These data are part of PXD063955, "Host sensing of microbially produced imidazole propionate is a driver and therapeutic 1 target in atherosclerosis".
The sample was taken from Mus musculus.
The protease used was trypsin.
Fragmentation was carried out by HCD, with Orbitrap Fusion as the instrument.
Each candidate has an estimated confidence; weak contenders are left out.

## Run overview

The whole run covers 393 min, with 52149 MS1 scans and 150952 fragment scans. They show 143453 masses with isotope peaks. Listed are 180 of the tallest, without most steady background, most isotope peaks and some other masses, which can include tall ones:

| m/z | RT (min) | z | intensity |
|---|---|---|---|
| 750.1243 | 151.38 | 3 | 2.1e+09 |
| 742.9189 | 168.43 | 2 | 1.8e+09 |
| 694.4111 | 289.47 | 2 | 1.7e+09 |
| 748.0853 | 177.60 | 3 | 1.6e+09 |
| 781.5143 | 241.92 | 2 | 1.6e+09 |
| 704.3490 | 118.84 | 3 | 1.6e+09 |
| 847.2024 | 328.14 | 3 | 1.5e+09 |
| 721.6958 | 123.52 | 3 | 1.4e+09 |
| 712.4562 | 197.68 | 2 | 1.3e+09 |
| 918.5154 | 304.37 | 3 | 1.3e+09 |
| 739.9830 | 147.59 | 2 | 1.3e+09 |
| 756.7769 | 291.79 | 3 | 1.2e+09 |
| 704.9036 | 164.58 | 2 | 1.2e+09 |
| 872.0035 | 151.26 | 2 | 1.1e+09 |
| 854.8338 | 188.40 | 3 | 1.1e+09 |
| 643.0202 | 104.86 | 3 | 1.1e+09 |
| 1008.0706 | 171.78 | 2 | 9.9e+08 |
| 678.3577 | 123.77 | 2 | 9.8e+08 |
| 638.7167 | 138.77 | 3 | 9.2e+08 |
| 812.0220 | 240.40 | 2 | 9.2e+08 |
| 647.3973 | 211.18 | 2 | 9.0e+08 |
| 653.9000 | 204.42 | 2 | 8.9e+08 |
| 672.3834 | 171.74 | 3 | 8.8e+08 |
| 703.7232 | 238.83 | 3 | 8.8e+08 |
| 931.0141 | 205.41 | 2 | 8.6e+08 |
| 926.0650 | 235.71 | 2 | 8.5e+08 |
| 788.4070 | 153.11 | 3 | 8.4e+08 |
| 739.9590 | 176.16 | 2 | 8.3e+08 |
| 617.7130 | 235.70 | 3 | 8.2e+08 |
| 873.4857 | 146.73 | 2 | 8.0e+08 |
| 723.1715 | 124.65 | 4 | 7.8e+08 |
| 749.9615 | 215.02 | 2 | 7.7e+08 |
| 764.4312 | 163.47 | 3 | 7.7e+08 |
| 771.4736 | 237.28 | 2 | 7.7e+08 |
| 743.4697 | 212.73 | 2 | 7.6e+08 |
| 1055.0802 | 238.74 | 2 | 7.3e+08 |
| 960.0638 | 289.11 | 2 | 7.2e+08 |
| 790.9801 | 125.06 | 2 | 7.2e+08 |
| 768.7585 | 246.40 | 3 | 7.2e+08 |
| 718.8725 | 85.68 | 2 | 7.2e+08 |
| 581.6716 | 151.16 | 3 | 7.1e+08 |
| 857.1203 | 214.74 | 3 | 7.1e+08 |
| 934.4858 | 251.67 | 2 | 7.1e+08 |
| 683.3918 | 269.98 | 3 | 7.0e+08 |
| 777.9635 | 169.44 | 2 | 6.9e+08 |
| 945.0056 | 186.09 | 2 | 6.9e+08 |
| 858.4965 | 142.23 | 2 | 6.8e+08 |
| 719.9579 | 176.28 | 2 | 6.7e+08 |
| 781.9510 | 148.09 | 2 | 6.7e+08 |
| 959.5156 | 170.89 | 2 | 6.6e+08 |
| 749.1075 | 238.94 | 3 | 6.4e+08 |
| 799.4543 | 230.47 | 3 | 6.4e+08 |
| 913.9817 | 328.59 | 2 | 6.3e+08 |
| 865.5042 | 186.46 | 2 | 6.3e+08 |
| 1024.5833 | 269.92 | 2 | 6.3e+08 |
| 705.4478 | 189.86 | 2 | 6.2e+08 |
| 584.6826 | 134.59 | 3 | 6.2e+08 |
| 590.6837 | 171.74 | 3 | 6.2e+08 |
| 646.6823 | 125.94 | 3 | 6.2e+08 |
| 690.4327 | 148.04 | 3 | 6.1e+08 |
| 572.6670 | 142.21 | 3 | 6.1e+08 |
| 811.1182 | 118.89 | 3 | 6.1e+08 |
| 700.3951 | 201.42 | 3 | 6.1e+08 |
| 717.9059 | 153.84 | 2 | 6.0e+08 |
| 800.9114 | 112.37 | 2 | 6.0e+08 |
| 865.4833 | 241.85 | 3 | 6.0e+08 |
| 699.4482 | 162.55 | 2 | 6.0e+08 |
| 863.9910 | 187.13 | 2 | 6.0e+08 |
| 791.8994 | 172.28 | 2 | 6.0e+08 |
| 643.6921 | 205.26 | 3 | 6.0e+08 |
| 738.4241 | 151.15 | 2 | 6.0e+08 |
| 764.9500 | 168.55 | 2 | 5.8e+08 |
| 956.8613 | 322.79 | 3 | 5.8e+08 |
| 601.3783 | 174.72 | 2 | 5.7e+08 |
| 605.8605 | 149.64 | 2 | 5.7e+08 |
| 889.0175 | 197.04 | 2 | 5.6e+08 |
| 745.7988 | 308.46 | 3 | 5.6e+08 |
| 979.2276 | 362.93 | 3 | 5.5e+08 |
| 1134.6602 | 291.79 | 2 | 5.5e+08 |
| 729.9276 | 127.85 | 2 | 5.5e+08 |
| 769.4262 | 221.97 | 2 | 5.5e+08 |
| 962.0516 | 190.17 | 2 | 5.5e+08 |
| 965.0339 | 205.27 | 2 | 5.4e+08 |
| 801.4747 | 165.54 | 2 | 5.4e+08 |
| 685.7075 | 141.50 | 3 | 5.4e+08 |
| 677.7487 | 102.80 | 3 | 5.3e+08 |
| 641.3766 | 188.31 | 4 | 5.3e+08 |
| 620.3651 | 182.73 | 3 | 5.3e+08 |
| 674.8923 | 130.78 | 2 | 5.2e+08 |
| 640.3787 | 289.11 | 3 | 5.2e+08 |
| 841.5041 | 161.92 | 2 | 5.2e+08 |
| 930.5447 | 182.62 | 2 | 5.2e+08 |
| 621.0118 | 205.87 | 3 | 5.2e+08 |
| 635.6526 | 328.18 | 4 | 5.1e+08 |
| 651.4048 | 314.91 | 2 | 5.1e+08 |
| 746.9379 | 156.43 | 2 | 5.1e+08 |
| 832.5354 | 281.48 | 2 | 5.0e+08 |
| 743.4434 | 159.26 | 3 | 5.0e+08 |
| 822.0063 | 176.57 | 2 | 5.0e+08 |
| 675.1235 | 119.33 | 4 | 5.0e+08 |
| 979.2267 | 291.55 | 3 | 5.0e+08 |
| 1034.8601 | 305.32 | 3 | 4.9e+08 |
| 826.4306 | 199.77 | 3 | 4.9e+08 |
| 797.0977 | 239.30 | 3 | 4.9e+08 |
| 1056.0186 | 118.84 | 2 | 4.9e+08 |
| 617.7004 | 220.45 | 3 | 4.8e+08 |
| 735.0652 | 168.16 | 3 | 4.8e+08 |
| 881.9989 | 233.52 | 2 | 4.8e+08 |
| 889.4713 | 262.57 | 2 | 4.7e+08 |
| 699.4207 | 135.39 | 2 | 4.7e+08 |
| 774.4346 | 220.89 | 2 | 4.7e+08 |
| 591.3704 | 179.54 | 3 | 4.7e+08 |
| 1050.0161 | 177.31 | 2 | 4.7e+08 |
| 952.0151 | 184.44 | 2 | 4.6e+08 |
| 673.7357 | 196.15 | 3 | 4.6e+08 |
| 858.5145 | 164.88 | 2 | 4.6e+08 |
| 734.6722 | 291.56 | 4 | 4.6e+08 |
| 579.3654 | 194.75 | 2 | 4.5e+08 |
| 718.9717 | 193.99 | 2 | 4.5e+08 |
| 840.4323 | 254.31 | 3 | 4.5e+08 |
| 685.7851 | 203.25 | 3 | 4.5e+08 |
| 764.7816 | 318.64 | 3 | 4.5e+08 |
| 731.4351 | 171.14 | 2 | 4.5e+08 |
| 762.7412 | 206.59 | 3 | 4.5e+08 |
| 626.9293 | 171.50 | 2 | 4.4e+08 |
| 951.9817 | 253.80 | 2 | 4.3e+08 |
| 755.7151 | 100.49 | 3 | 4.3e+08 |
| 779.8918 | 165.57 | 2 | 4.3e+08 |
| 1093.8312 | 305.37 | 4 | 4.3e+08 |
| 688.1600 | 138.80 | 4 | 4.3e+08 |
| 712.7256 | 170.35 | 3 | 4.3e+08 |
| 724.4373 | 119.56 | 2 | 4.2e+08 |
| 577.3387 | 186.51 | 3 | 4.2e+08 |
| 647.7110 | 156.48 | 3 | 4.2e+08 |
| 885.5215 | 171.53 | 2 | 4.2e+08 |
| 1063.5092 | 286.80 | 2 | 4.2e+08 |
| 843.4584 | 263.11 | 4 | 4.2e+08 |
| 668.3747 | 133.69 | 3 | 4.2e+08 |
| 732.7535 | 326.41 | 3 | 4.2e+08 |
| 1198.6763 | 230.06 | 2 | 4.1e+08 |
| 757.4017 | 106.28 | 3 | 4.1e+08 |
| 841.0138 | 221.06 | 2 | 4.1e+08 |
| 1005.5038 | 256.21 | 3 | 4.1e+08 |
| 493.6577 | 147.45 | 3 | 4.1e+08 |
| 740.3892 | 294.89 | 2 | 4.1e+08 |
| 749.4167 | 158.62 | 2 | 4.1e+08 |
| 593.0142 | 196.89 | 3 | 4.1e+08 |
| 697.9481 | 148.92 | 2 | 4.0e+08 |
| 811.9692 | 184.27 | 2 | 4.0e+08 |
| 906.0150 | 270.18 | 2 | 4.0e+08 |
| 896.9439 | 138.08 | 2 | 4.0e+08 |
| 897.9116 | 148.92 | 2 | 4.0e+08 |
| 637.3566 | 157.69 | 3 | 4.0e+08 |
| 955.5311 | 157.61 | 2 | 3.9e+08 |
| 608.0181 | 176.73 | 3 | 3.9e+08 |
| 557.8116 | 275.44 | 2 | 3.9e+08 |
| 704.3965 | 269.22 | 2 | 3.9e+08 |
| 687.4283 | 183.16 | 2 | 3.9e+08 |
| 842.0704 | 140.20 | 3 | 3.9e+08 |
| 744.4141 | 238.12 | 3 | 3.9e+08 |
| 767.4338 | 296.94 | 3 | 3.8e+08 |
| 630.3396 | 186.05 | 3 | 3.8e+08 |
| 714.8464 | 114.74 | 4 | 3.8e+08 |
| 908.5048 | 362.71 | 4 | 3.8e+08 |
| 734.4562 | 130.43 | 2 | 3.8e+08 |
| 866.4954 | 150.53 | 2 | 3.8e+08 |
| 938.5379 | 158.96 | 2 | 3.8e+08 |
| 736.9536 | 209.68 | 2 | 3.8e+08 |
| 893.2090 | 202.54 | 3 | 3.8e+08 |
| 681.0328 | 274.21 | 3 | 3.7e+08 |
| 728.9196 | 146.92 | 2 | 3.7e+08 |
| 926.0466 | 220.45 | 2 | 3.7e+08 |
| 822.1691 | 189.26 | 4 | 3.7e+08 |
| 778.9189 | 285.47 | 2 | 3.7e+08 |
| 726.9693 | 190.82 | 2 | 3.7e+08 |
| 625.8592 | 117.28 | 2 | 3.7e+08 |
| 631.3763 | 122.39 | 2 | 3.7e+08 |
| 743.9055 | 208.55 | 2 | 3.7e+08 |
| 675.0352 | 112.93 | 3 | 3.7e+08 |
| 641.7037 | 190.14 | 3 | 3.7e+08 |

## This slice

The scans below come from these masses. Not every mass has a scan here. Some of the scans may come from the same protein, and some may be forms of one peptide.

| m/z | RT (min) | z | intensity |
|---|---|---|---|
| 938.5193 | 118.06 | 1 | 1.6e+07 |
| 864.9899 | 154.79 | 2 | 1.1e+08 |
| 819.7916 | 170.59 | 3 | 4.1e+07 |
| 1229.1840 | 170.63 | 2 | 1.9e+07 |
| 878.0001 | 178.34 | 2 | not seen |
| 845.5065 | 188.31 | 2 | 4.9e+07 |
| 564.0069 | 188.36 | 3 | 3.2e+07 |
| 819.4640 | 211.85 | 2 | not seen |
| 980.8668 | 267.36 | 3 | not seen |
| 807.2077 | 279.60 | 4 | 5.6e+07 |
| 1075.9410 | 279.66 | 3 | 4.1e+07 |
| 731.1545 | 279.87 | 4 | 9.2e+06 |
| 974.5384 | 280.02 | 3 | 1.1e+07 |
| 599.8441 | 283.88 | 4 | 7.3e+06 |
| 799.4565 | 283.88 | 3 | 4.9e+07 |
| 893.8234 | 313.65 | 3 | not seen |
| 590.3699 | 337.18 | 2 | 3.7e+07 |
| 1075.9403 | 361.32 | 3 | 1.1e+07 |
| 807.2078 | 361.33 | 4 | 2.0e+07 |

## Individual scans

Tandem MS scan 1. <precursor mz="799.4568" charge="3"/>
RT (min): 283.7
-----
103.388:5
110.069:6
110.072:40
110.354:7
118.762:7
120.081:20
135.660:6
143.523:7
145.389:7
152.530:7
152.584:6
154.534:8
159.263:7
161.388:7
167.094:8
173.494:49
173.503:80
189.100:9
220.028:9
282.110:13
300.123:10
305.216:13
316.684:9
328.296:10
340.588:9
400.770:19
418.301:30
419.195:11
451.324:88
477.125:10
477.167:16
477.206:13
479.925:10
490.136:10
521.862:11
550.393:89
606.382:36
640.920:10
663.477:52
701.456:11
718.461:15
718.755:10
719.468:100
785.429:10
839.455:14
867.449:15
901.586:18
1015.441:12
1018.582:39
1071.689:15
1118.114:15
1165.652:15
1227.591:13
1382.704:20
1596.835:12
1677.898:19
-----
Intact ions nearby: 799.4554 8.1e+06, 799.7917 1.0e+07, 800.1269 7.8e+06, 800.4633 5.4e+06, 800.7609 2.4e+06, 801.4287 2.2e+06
Candidate sequences: {"[+304.2071]-LSTLPSDFC[+57.0215]GLTHLVK[+304.2071]": "very strong"}
Marked peaks: imm. H (110.072); imm. F (120.081); internal PSD-H2O (282.110); internal PSD (300.123); tag ion (305.216); y4++ (400.770); b1+ (418.301); y1+ (451.324); y2+ (550.393); b3+ (606.382); y3+ (663.477); b4-H2O+ (701.456); b4+ (719.468); y12++ (839.455); b13++ (867.449); y5+ (901.586); b7+ (1018.582); y7+ (1071.689); b8+ (1165.652); b10+ (1382.704); b12+ (1596.835); y12+ (1677.898)

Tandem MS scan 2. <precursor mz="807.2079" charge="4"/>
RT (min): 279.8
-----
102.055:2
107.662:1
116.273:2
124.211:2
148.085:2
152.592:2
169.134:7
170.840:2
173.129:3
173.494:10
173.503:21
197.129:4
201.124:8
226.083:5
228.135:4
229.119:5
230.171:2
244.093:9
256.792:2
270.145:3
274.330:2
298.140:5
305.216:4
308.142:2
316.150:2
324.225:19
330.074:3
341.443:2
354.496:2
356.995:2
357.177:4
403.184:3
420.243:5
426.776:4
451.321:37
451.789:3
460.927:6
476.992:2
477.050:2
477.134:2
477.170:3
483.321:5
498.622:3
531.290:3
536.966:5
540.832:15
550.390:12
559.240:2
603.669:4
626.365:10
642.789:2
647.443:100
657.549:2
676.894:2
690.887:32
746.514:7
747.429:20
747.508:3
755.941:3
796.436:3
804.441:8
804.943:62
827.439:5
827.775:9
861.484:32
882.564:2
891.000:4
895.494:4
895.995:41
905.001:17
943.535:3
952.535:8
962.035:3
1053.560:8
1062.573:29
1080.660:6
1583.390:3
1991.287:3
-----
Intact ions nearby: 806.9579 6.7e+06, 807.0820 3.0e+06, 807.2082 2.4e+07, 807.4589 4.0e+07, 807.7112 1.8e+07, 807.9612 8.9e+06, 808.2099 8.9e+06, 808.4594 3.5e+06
Candidate sequences: {"[+304.2071]-DK[+304.2071]LDGNELDLSLSDLNEVPVK[+304.2071]": "very strong"}
Marked peaks: imm. E (102.055); internal VP-CO (169.134); internal LS-CO (173.129); internal VP (197.129); internal LS (201.124); internal NE-H2O (226.083); internal LN (228.135); internal LD (229.119); internal NE (244.093); internal DLS-H2O (298.140); tag ion (305.216); internal DLS (316.150); y3++ (324.225); internal NEL (357.177); internal SLSD (403.184); b1+ (420.243); b2++ (426.776); y1+ (451.321); b3++ (483.321); b4++ (540.832); y2+ (550.390); b6++ (626.365); y3+ (647.443); b7++ (690.887); y4+ (746.514); b8++ (747.429); b9-NH3++ (796.436); b9++ (804.943); b10++ (861.484); b11-H2O++ (895.995); b11++ (905.001); b12-H2O++ (952.535); b14-H2O++ (1053.560); b14++ (1062.573); b4+ (1080.660)

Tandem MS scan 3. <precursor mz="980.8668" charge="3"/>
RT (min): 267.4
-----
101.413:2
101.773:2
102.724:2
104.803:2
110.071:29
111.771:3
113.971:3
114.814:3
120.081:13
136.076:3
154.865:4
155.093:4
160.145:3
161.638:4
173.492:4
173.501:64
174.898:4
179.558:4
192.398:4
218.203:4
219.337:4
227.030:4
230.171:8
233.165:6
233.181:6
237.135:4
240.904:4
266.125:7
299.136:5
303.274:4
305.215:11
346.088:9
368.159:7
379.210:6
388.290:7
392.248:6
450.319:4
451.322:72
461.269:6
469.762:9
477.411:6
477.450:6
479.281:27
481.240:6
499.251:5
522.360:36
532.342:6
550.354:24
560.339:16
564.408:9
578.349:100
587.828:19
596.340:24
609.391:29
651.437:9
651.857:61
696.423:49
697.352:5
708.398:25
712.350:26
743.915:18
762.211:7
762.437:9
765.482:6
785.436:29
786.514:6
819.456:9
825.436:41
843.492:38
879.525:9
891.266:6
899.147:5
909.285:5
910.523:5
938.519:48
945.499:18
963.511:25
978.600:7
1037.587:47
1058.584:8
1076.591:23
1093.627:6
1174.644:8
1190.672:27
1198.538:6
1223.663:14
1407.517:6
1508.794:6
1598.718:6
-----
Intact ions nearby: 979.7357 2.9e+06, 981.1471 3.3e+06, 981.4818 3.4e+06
Candidate sequences: {"[+304.2071]-EYDLIVHQLATYPDVNNSIK[+304.2071]": "strong"}
Marked peaks: imm. H (110.071); imm. Y (136.076); internal VH (237.135); internal HQ (266.125); tag ion (305.215); internal HQL (379.210); y1+ (451.322); y2+ (564.408); b7++ (587.828); y3+ (651.437); b8++ (651.857); b9++ (708.398); b3+ (712.350); b10++ (743.915); y4+ (765.482); b11-H2O++ (785.436); b4+ (825.436); y5+ (879.525); a5+ (910.523); b5+ (938.519); y6+ (978.600); b6+ (1037.587); y16++ (1058.584); y7-NH3+ (1076.591); y7+ (1093.627); b7+ (1174.644); y8+ (1190.672); y11-NH3+ (1508.794)
Probable co-eluting peptide: [+304.2071]-SSVPSGGSLFGDDEDDDLFSSAK[+304.2071], 3+, precursor 980.81. Ions: b2+ (479.281); y2+ (522.360); b3+ (578.349); y3+ (609.391); y4+ (696.423); b5+ (762.437); b6+ (819.456); y5+ (843.492); b8+ (963.511); b10+ (1223.663)

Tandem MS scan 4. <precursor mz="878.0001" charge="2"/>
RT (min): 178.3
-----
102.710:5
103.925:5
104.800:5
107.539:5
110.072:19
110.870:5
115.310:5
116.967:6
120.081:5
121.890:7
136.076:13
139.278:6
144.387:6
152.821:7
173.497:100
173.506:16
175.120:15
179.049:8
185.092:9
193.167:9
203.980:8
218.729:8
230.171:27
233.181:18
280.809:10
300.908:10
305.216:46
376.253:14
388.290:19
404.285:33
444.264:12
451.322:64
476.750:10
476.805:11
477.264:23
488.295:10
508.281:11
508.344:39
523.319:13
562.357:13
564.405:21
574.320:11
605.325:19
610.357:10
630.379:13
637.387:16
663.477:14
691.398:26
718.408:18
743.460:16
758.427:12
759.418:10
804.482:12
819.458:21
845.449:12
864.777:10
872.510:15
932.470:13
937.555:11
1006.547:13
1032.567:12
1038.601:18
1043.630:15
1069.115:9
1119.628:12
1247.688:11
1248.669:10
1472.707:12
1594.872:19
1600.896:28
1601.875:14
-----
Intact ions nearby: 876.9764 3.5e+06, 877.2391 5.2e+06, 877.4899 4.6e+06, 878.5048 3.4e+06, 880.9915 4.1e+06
Candidate sequences: {"[+304.2071]-GDQITWIEGK[+304.2071]": "very strong"}
Marked peaks: tag ion (305.216); y1+ (451.322); b2+ (477.264); y2+ (508.344); b3+ (605.325); y3+ (637.387); b4+ (718.408); b5+ (819.458)

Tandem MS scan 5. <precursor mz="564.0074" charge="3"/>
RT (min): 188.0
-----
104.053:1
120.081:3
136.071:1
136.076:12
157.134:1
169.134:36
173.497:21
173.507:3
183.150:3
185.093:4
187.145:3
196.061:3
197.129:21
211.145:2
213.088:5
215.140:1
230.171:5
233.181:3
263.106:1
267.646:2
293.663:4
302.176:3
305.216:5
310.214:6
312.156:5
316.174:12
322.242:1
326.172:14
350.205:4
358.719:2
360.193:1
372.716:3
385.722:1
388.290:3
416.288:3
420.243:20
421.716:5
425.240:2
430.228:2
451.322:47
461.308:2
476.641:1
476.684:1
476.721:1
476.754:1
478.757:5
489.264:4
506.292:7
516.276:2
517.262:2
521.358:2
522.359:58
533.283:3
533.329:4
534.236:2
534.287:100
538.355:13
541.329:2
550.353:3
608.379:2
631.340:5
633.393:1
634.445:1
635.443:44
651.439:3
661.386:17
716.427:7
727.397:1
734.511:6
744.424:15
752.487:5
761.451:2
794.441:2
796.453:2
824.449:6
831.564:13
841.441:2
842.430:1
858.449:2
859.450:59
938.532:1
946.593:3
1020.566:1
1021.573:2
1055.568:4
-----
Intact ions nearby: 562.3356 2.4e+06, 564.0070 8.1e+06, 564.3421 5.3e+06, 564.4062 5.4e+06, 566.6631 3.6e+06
Candidate sequences: {"[+304.2071]-DNPLDPVLAK[+304.2071]": "very strong"}
Marked peaks: internal PV-CO (169.134); internal PL-CO (183.150); internal DP-CO (185.093); internal PV (197.129); internal PL (211.145); internal DP (213.088); tag ion (305.216); internal PVL (310.214); internal DPV (312.156); internal PLD (326.172); y5++ (416.288); b1+ (420.243); internal LDPV (425.240); y1+ (451.322); a2+ (506.292); b2-H2O+ (516.276); b2-NH3+ (517.262); y2+ (522.359); b2+ (534.287); b3+ (631.340); y3+ (635.443); a4+ (716.427); b4-NH3+ (727.397); y4+ (734.511); b4+ (744.424); y5+ (831.564); b5-H2O+ (841.441); b5-NH3+ (842.430); b5+ (859.450); y6+ (946.593); b7+ (1055.568)

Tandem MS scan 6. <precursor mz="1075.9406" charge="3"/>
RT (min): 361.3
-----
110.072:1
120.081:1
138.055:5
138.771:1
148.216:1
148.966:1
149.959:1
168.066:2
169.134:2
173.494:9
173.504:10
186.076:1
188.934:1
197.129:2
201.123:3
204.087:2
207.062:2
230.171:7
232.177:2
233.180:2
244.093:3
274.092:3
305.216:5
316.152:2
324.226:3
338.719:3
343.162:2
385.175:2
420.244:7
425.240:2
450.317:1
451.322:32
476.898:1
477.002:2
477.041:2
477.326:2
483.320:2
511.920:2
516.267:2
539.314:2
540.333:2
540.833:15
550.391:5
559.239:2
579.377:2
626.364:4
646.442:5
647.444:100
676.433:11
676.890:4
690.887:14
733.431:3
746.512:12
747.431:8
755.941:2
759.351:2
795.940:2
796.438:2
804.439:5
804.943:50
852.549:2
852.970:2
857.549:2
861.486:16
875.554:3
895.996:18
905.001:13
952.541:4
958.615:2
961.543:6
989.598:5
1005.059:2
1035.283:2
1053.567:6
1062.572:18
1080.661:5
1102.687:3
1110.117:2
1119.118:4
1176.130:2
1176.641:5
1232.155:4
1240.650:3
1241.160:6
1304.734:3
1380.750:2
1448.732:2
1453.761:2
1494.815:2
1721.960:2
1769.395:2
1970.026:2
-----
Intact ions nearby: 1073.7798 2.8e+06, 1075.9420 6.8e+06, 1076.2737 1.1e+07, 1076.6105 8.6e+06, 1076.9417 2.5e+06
The same neutral mass as scan 2, at another charge, but 81 min later. Shared peaks include that scan's b10++, b11++, b14++, y1+, y2+, y3+, y3++ and y4+.
Candidate sequences: {"[+304.2071]-DK[+304.2071]LDGNELDLSLSDLNEVPVK[+304.2071]": "very strong"}
Marked peaks: internal VP-CO (169.134); internal VP (197.129); internal LS (201.123); internal NE (244.093); tag ion (305.216); internal DLS (316.152); y3++ (324.226); internal DLN (343.162); b1+ (420.244); internal EVPV (425.240); y1+ (451.322); b3++ (483.320); b4++ (540.833); y2+ (550.391); b6++ (626.364); y3+ (647.444); b7++ (690.887); y4+ (746.512); b8++ (747.431); b9-H2O++ (795.940); b9-H2O++ isotope (796.438); b9++ (804.943); b2+ (852.549); b10-NH3++ (852.970); y5-H2O+ (857.549); b10++ (861.486); y5+ (875.554); b11-H2O++ (895.996); b11++ (905.001); b12-H2O++ (952.541); b12++ (961.543); y6+ (989.598); b13++ (1005.059); b14-H2O++ (1053.567); b14++ (1062.572); b4+ (1080.661); y7+ (1102.687); b15-H2O++ (1110.117); b15++ (1119.118); b16++ (1176.130); b16++ isotope (1176.641); b17-NH3++ (1232.155); b17++ (1240.650); b17++ isotope (1241.160); y9+ (1304.734); b10+ (1721.960)

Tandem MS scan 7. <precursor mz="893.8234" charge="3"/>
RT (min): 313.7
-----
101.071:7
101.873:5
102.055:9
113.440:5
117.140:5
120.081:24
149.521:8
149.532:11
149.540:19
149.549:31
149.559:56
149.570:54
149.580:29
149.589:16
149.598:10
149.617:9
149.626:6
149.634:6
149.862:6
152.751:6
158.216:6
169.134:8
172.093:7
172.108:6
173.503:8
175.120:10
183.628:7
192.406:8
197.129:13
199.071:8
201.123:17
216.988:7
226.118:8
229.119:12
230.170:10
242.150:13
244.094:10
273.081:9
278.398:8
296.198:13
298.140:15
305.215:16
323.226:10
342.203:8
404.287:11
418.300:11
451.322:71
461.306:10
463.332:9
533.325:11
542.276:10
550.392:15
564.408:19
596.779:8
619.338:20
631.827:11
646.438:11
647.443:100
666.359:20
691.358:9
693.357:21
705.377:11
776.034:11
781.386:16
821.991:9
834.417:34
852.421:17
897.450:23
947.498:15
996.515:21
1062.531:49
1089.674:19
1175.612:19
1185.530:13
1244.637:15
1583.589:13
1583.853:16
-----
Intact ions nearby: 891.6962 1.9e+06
Compared with scan 6, this peptide measures about 546.35 Da lighter. Shared peaks include that scan's y1+, y2+ and y3+. Moved by the same mass: that scan's b10+ to 1175.612 (b8+ here).
Candidate sequences: {"[+304.2071]-LDGN[+0.9840]ELDLSLSDLNEVPVK[+304.2071]": "strong"}
Marked peaks: imm. E (102.055); internal VPV (296.198); tag ion (305.215); internal LDL (342.203); b1+ (418.300); y1+ (451.322); b2+ (533.325); y2+ (550.392); y3+ (647.443); b4+ (705.377); b5+ (834.417); b6+ (947.498); b7+ (1062.531); b8+ (1175.612); b9-H2O+ (1244.637)

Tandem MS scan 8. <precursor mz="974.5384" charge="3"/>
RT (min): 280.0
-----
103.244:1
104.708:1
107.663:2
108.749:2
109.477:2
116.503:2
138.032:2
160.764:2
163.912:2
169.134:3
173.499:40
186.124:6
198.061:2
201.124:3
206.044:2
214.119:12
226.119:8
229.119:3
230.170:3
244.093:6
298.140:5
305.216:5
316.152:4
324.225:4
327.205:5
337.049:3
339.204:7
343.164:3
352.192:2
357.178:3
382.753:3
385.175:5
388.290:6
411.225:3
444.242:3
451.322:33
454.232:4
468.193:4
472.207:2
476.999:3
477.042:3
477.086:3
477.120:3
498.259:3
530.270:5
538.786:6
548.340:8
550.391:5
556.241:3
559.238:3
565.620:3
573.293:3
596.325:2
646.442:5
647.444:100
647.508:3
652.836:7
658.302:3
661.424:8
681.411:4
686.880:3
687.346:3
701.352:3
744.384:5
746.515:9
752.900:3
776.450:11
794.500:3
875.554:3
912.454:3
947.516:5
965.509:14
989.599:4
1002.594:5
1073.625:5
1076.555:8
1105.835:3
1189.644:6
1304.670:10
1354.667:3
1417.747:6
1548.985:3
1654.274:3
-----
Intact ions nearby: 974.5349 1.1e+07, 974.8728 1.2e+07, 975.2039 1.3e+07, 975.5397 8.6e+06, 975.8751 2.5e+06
Against scan 6, the neutral mass is about 304.21 Da lighter. Shared peaks include that scan's y1+, y2+, y3+, y3++, y4+, y5+ and y6+. Shifted by that mass, divided by the ion's charge: that scan's b2+ to 548.340, b4+ to 776.450, b7++ to 538.786, b9++ to 652.836, b10+ to 1417.747.
Candidate sequences: {"DK[+304.2071]LDGNELDLSLSDLNEVPVK[+304.2071]": "very strong"}
Marked peaks: internal LS (201.124); internal LD (229.119); internal NE (244.093); internal DLS-H2O (298.140); tag ion (305.216); internal DLS (316.152); y3++ (324.225); internal DLN (343.164); internal NEL (357.178); y1+ (451.322); internal NELD (472.207); b7-NH3++ (530.270); b7++ (538.786); b2+ (548.340); y2+ (550.391); y3+ (647.444); b9++ (652.836); b3+ (661.424); b11-NH3++ (744.384); y4+ (746.515); b11++ (752.900); b4+ (776.450); y5+ (875.554); b6+ (947.516); y6+ (989.599); b7+ (1076.555); b8+ (1189.644); b9+ (1304.670); b10+ (1417.747)

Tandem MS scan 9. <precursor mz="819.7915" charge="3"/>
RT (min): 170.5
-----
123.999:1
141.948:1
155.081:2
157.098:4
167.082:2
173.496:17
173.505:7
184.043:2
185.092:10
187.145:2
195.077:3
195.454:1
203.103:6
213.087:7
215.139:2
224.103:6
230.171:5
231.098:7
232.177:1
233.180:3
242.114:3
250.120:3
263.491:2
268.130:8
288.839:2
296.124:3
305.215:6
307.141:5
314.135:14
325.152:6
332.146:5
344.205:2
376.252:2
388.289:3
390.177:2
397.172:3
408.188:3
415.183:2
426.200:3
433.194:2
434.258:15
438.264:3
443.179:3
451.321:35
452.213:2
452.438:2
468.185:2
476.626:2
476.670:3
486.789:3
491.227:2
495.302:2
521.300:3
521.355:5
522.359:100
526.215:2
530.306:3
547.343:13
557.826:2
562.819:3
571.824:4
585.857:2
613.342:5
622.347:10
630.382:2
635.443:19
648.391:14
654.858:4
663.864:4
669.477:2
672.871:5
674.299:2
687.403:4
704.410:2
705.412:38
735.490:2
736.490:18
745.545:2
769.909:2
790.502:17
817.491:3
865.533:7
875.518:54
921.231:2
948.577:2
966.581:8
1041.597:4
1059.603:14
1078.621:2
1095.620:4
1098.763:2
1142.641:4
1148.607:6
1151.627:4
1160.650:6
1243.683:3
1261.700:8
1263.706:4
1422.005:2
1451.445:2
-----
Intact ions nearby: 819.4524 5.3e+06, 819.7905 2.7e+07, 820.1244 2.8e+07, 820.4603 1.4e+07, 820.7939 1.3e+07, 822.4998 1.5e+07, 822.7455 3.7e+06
Candidate sequences: {"[+304.2071]-EITGIGPSTTTETETIAK[+304.2071]": "very strong"}
Marked peaks: internal GP (155.081); internal PS-CO (157.098); internal PS-H2O (167.082); internal PS (185.092); internal IT-CO (187.145); internal TT (203.103); internal TE-H2O (213.087); internal IT (215.139); internal GPS-H2O (224.103); internal TE (231.098); internal GPS (242.114); tag ion (305.215); internal TTE-H2O (314.135); internal TTE (332.146); internal TTTE (433.194); b1+ (434.258); y1+ (451.321); y2+ (522.359); b2+ (547.343); b3-H2O+ (630.382); y3+ (635.443); b3+ (648.391); b4-H2O+ (687.403); b4+ (705.412); y4+ (736.490); y5+ (865.533); b6+ (875.518); y6-H2O+ (948.577); y6+ (966.581); b8-H2O+ (1041.597); b8+ (1059.603); y7+ (1095.620); b9-H2O+ (1142.641); b9+ (1160.650); b10-H2O+ (1243.683); b10+ (1261.700)

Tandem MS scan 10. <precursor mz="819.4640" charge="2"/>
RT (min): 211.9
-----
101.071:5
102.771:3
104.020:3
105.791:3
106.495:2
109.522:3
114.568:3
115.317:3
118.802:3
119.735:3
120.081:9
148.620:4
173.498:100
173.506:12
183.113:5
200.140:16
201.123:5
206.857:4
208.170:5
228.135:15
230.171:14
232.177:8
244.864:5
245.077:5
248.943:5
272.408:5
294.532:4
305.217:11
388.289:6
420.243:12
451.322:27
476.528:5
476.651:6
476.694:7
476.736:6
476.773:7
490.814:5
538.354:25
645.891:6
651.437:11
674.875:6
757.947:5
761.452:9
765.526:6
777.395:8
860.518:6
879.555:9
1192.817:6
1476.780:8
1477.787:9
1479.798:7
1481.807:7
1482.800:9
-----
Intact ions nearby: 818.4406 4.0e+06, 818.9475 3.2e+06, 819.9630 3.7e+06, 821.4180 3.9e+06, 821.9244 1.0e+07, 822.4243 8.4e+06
Candidate sequences: no peptide assigned

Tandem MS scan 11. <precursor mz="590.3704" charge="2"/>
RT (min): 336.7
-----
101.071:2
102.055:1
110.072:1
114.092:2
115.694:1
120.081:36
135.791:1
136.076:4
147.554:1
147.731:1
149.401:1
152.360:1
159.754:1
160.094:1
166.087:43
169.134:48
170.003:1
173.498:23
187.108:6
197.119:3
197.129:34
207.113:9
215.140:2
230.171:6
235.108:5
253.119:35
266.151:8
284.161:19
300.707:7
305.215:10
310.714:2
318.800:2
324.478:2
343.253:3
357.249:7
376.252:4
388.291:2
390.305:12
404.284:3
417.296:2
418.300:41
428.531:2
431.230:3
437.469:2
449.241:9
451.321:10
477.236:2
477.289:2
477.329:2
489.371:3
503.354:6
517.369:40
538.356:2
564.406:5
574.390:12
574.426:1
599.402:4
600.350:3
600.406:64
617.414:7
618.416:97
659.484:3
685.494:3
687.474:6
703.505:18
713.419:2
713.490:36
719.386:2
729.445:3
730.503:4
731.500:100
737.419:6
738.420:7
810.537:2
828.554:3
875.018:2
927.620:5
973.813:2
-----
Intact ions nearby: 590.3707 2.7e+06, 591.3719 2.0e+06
Candidate sequences: {"[+304.2071]-LVTLPVSF": "very strong"}
Marked peaks: imm. F (120.081); y1+ (166.087); internal PV-CO (169.134); internal VS (187.108); internal PV (197.129); internal TL (215.140); y2-H2O+ (235.108); y2+ (253.119); internal PVS-H2O (266.151); internal PVS (284.161); tag ion (305.215); a1+ (390.305); b1+ (418.300); y4-H2O+ (431.230); y4+ (449.241); a2+ (489.371); b2+ (517.369); b3-H2O+ (600.406); b3+ (618.416); a4+ (703.505); b4-H2O+ (713.490); b4+ (731.500); b5-H2O+ (810.537); b5+ (828.554); b6+ (927.620)

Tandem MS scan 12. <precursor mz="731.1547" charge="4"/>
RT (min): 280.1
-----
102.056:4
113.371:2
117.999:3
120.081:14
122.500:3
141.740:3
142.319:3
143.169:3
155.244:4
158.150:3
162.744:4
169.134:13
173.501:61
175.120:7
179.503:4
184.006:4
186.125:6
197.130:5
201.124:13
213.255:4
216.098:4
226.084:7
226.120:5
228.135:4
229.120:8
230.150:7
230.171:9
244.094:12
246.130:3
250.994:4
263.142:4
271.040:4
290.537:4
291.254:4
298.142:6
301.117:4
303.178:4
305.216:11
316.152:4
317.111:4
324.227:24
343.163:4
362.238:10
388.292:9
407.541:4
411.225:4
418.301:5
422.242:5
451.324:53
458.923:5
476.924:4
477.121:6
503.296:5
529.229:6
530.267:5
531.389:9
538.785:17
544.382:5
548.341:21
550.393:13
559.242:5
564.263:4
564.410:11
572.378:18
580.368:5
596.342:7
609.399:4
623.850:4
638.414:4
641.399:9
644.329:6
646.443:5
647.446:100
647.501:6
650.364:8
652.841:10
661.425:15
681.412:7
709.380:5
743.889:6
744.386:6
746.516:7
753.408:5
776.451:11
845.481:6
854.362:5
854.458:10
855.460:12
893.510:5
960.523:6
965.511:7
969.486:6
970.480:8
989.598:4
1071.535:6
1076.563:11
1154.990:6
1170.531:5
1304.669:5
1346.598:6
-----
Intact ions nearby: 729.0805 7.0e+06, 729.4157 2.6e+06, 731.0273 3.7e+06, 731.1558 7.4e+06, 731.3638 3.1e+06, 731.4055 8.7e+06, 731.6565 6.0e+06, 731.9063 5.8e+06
Same neutral mass as scan 8, at another charge and at about the same time. Shared peaks include scan 8's b9+, b9++, y1+, y2+, y3+, y3++, y4+ and y6+.
Candidate sequences: {"DK[+304.2071]LDGNELDLSLSDLNEVPVK[+304.2071]": "very strong"}
Marked peaks: imm. E (102.056); internal DLS-H2O (298.142); internal GNE (301.117); tag ion (305.216); internal DLS (316.152); y3++ (324.227); internal DLN (343.163); y1+ (451.324); b7-NH3++ (530.267); b7++ (538.785); b2+ (548.341); y2+ (550.393); b9-NH3++ (644.329); y3+ (647.446); b9++ (652.841); b3+ (661.425); b10++ (709.380); b11-H2O++ (743.889); b11-NH3++ (744.386); y4+ (746.516); b4+ (776.451); y6+ (989.598); b7+ (1076.563); b9+ (1304.669)

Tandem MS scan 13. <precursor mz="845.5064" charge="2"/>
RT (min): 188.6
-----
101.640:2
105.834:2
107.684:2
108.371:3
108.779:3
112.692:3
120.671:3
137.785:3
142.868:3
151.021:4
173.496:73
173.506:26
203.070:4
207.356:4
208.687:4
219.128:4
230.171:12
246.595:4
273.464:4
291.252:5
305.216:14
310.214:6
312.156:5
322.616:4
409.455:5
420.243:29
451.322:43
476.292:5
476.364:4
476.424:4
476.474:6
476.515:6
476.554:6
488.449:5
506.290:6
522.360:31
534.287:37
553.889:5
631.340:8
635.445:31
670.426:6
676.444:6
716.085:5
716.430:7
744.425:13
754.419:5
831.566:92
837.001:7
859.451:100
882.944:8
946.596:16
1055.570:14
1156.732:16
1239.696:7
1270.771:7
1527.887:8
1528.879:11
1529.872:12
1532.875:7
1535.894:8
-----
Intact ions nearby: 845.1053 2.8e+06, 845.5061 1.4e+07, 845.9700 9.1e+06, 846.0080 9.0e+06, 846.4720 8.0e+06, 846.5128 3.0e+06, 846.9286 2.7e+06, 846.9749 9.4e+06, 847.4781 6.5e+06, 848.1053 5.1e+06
The same neutral mass as scan 5, at another charge. Recurring here: that scan's b4+, b5+, b7+, y1+, y2+, y3+, y5+ and y6+.
Candidate sequences: {"[+304.2071]-DNPLDPVLAK[+304.2071]": "very strong"}
Marked peaks: tag ion (305.216); internal PVL (310.214); internal DPV (312.156); b1+ (420.243); y1+ (451.322); a2+ (506.290); y2+ (522.360); b2+ (534.287); b3+ (631.340); y3+ (635.445); a4+ (716.430); b4+ (744.425); y5+ (831.566); precursor-NH3++ (837.001); b5+ (859.451); y6+ (946.596); b7+ (1055.570); y8+ (1156.732); b9+ (1239.696); y9+ (1270.771)

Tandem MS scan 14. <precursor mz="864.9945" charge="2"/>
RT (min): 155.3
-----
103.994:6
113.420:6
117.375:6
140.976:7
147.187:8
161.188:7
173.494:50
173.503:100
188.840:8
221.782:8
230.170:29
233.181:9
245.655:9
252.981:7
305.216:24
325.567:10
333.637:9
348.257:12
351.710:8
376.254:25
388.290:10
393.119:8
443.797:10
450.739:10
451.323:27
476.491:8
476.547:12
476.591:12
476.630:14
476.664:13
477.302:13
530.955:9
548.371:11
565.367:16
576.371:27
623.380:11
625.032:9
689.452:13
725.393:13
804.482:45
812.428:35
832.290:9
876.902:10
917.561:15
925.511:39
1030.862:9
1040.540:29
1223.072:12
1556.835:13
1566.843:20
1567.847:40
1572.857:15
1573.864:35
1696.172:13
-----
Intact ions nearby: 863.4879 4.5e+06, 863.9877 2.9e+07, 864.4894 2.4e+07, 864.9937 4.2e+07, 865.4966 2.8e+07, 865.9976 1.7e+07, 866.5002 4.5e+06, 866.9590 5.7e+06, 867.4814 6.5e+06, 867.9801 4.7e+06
Candidate sequences: {"[+304.2071]-ATVLDLSC[+57.0215]NK[+304.2071]": "very strong"}
Marked peaks: tag ion (305.216); a1+ (348.257); b1+ (376.254); y1+ (451.323); b2+ (477.302); a3+ (548.371); y2+ (565.367); b3+ (576.371); b4+ (689.452); y3+ (725.393); b5+ (804.482); y4+ (812.428); b6+ (917.561); y5+ (925.511); y6+ (1040.540)

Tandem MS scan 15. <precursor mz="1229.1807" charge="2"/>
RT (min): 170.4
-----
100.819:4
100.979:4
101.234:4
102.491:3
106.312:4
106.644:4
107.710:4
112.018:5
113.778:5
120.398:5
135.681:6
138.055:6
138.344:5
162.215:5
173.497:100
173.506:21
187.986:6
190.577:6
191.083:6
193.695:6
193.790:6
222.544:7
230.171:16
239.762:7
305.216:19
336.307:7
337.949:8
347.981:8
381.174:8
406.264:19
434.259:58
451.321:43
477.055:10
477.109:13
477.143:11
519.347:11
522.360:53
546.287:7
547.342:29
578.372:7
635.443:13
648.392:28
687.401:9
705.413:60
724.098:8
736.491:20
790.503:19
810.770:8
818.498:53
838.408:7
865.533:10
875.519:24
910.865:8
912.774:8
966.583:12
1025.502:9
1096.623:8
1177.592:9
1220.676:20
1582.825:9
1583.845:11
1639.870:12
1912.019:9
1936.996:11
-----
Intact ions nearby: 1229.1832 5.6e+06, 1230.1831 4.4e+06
The same neutral mass as scan 9, in a different charge state and at about the same time. The peaks in common include that scan's b4+, b6+, y1+, y2+, y3+, y4+, y5+ and y6+.
Candidate sequences: {"[+304.2071]-EITGIGPSTTTETETIAK[+304.2071]": "very strong"}
Marked peaks: tag ion (305.216); a1+ (406.264); b1+ (434.259); y1+ (451.321); a2+ (519.347); y2+ (522.360); b2+ (547.342); y3+ (635.443); b3+ (648.392); b4-H2O+ (687.401); b4+ (705.413); y4+ (736.491); a5+ (790.503); b5+ (818.498); y5+ (865.533); b6+ (875.519); y6+ (966.583); precursor-NH3++ (1220.676); y13+ (1639.870)

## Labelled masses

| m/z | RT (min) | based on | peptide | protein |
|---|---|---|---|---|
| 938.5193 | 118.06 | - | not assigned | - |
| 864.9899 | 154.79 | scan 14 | [+304.2071]-ATVLDLSC[+57.0215]NK[+304.2071] | Lrrc59 |
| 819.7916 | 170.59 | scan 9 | [+304.2071]-EITGIGPSTTTETETIAK[+304.2071] | Vps26a |
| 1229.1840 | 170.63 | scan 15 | [+304.2071]-EITGIGPSTTTETETIAK[+304.2071] | Vps26a |
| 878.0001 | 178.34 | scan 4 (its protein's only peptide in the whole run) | [+304.2071]-GDQITWIEGK[+304.2071] | Egln1 (rests on one peptide) |
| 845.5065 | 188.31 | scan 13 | [+304.2071]-DNPLDPVLAK[+304.2071] | Lrrc59 |
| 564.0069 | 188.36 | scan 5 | [+304.2071]-DNPLDPVLAK[+304.2071] | Lrrc59 |
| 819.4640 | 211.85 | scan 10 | not assigned | - |
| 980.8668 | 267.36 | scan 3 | [+304.2071]-EYDLIVHQLATYPDVNNSIK[+304.2071] | Vps26a |
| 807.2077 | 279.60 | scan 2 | [+304.2071]-DK[+304.2071]LDGNELDLSLSDLNEVPVK[+304.2071] | Lrrc59 |
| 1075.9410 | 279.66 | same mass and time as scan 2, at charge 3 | [+304.2071]-DK[+304.2071]LDGNELDLSLSDLNEVPVK[+304.2071] | Lrrc59 |
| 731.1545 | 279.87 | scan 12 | DK[+304.2071]LDGNELDLSLSDLNEVPVK[+304.2071] | Lrrc59 |
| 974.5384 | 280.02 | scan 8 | DK[+304.2071]LDGNELDLSLSDLNEVPVK[+304.2071] | Lrrc59 |
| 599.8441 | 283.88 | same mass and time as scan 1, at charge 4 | [+304.2071]-LSTLPSDFC[+57.0215]GLTHLVK[+304.2071] | Lrrc59 |
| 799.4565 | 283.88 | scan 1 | [+304.2071]-LSTLPSDFC[+57.0215]GLTHLVK[+304.2071] | Lrrc59 |
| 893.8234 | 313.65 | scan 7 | [+304.2071]-LDGN[+0.9840]ELDLSLSDLNEVPVK[+304.2071] | Lrrc59 |
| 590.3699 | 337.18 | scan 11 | [+304.2071]-LVTLPVSF | Lrrc59 |
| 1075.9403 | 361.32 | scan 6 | [+304.2071]-DK[+304.2071]LDGNELDLSLSDLNEVPVK[+304.2071] | Lrrc59 |
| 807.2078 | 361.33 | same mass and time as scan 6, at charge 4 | [+304.2071]-DK[+304.2071]LDGNELDLSLSDLNEVPVK[+304.2071] | Lrrc59 |

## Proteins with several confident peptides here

- Scans 1, 2, 5, 6, 7, 8, 11, 12, 13 and 14: 6 peptides of Leucine-rich repeat-containing protein 59 (Lrrc59, Q922Q8). These scans cover residues 13-33, 41-66, 97-104 and 117-126 of its 307 residues.
- Scans 3, 9 and 15: 2 peptides of Vacuolar protein sorting-associated protein 26A (Vps26a, P40336). These scans cover residues 146-165 and 215-232 of its 327 residues.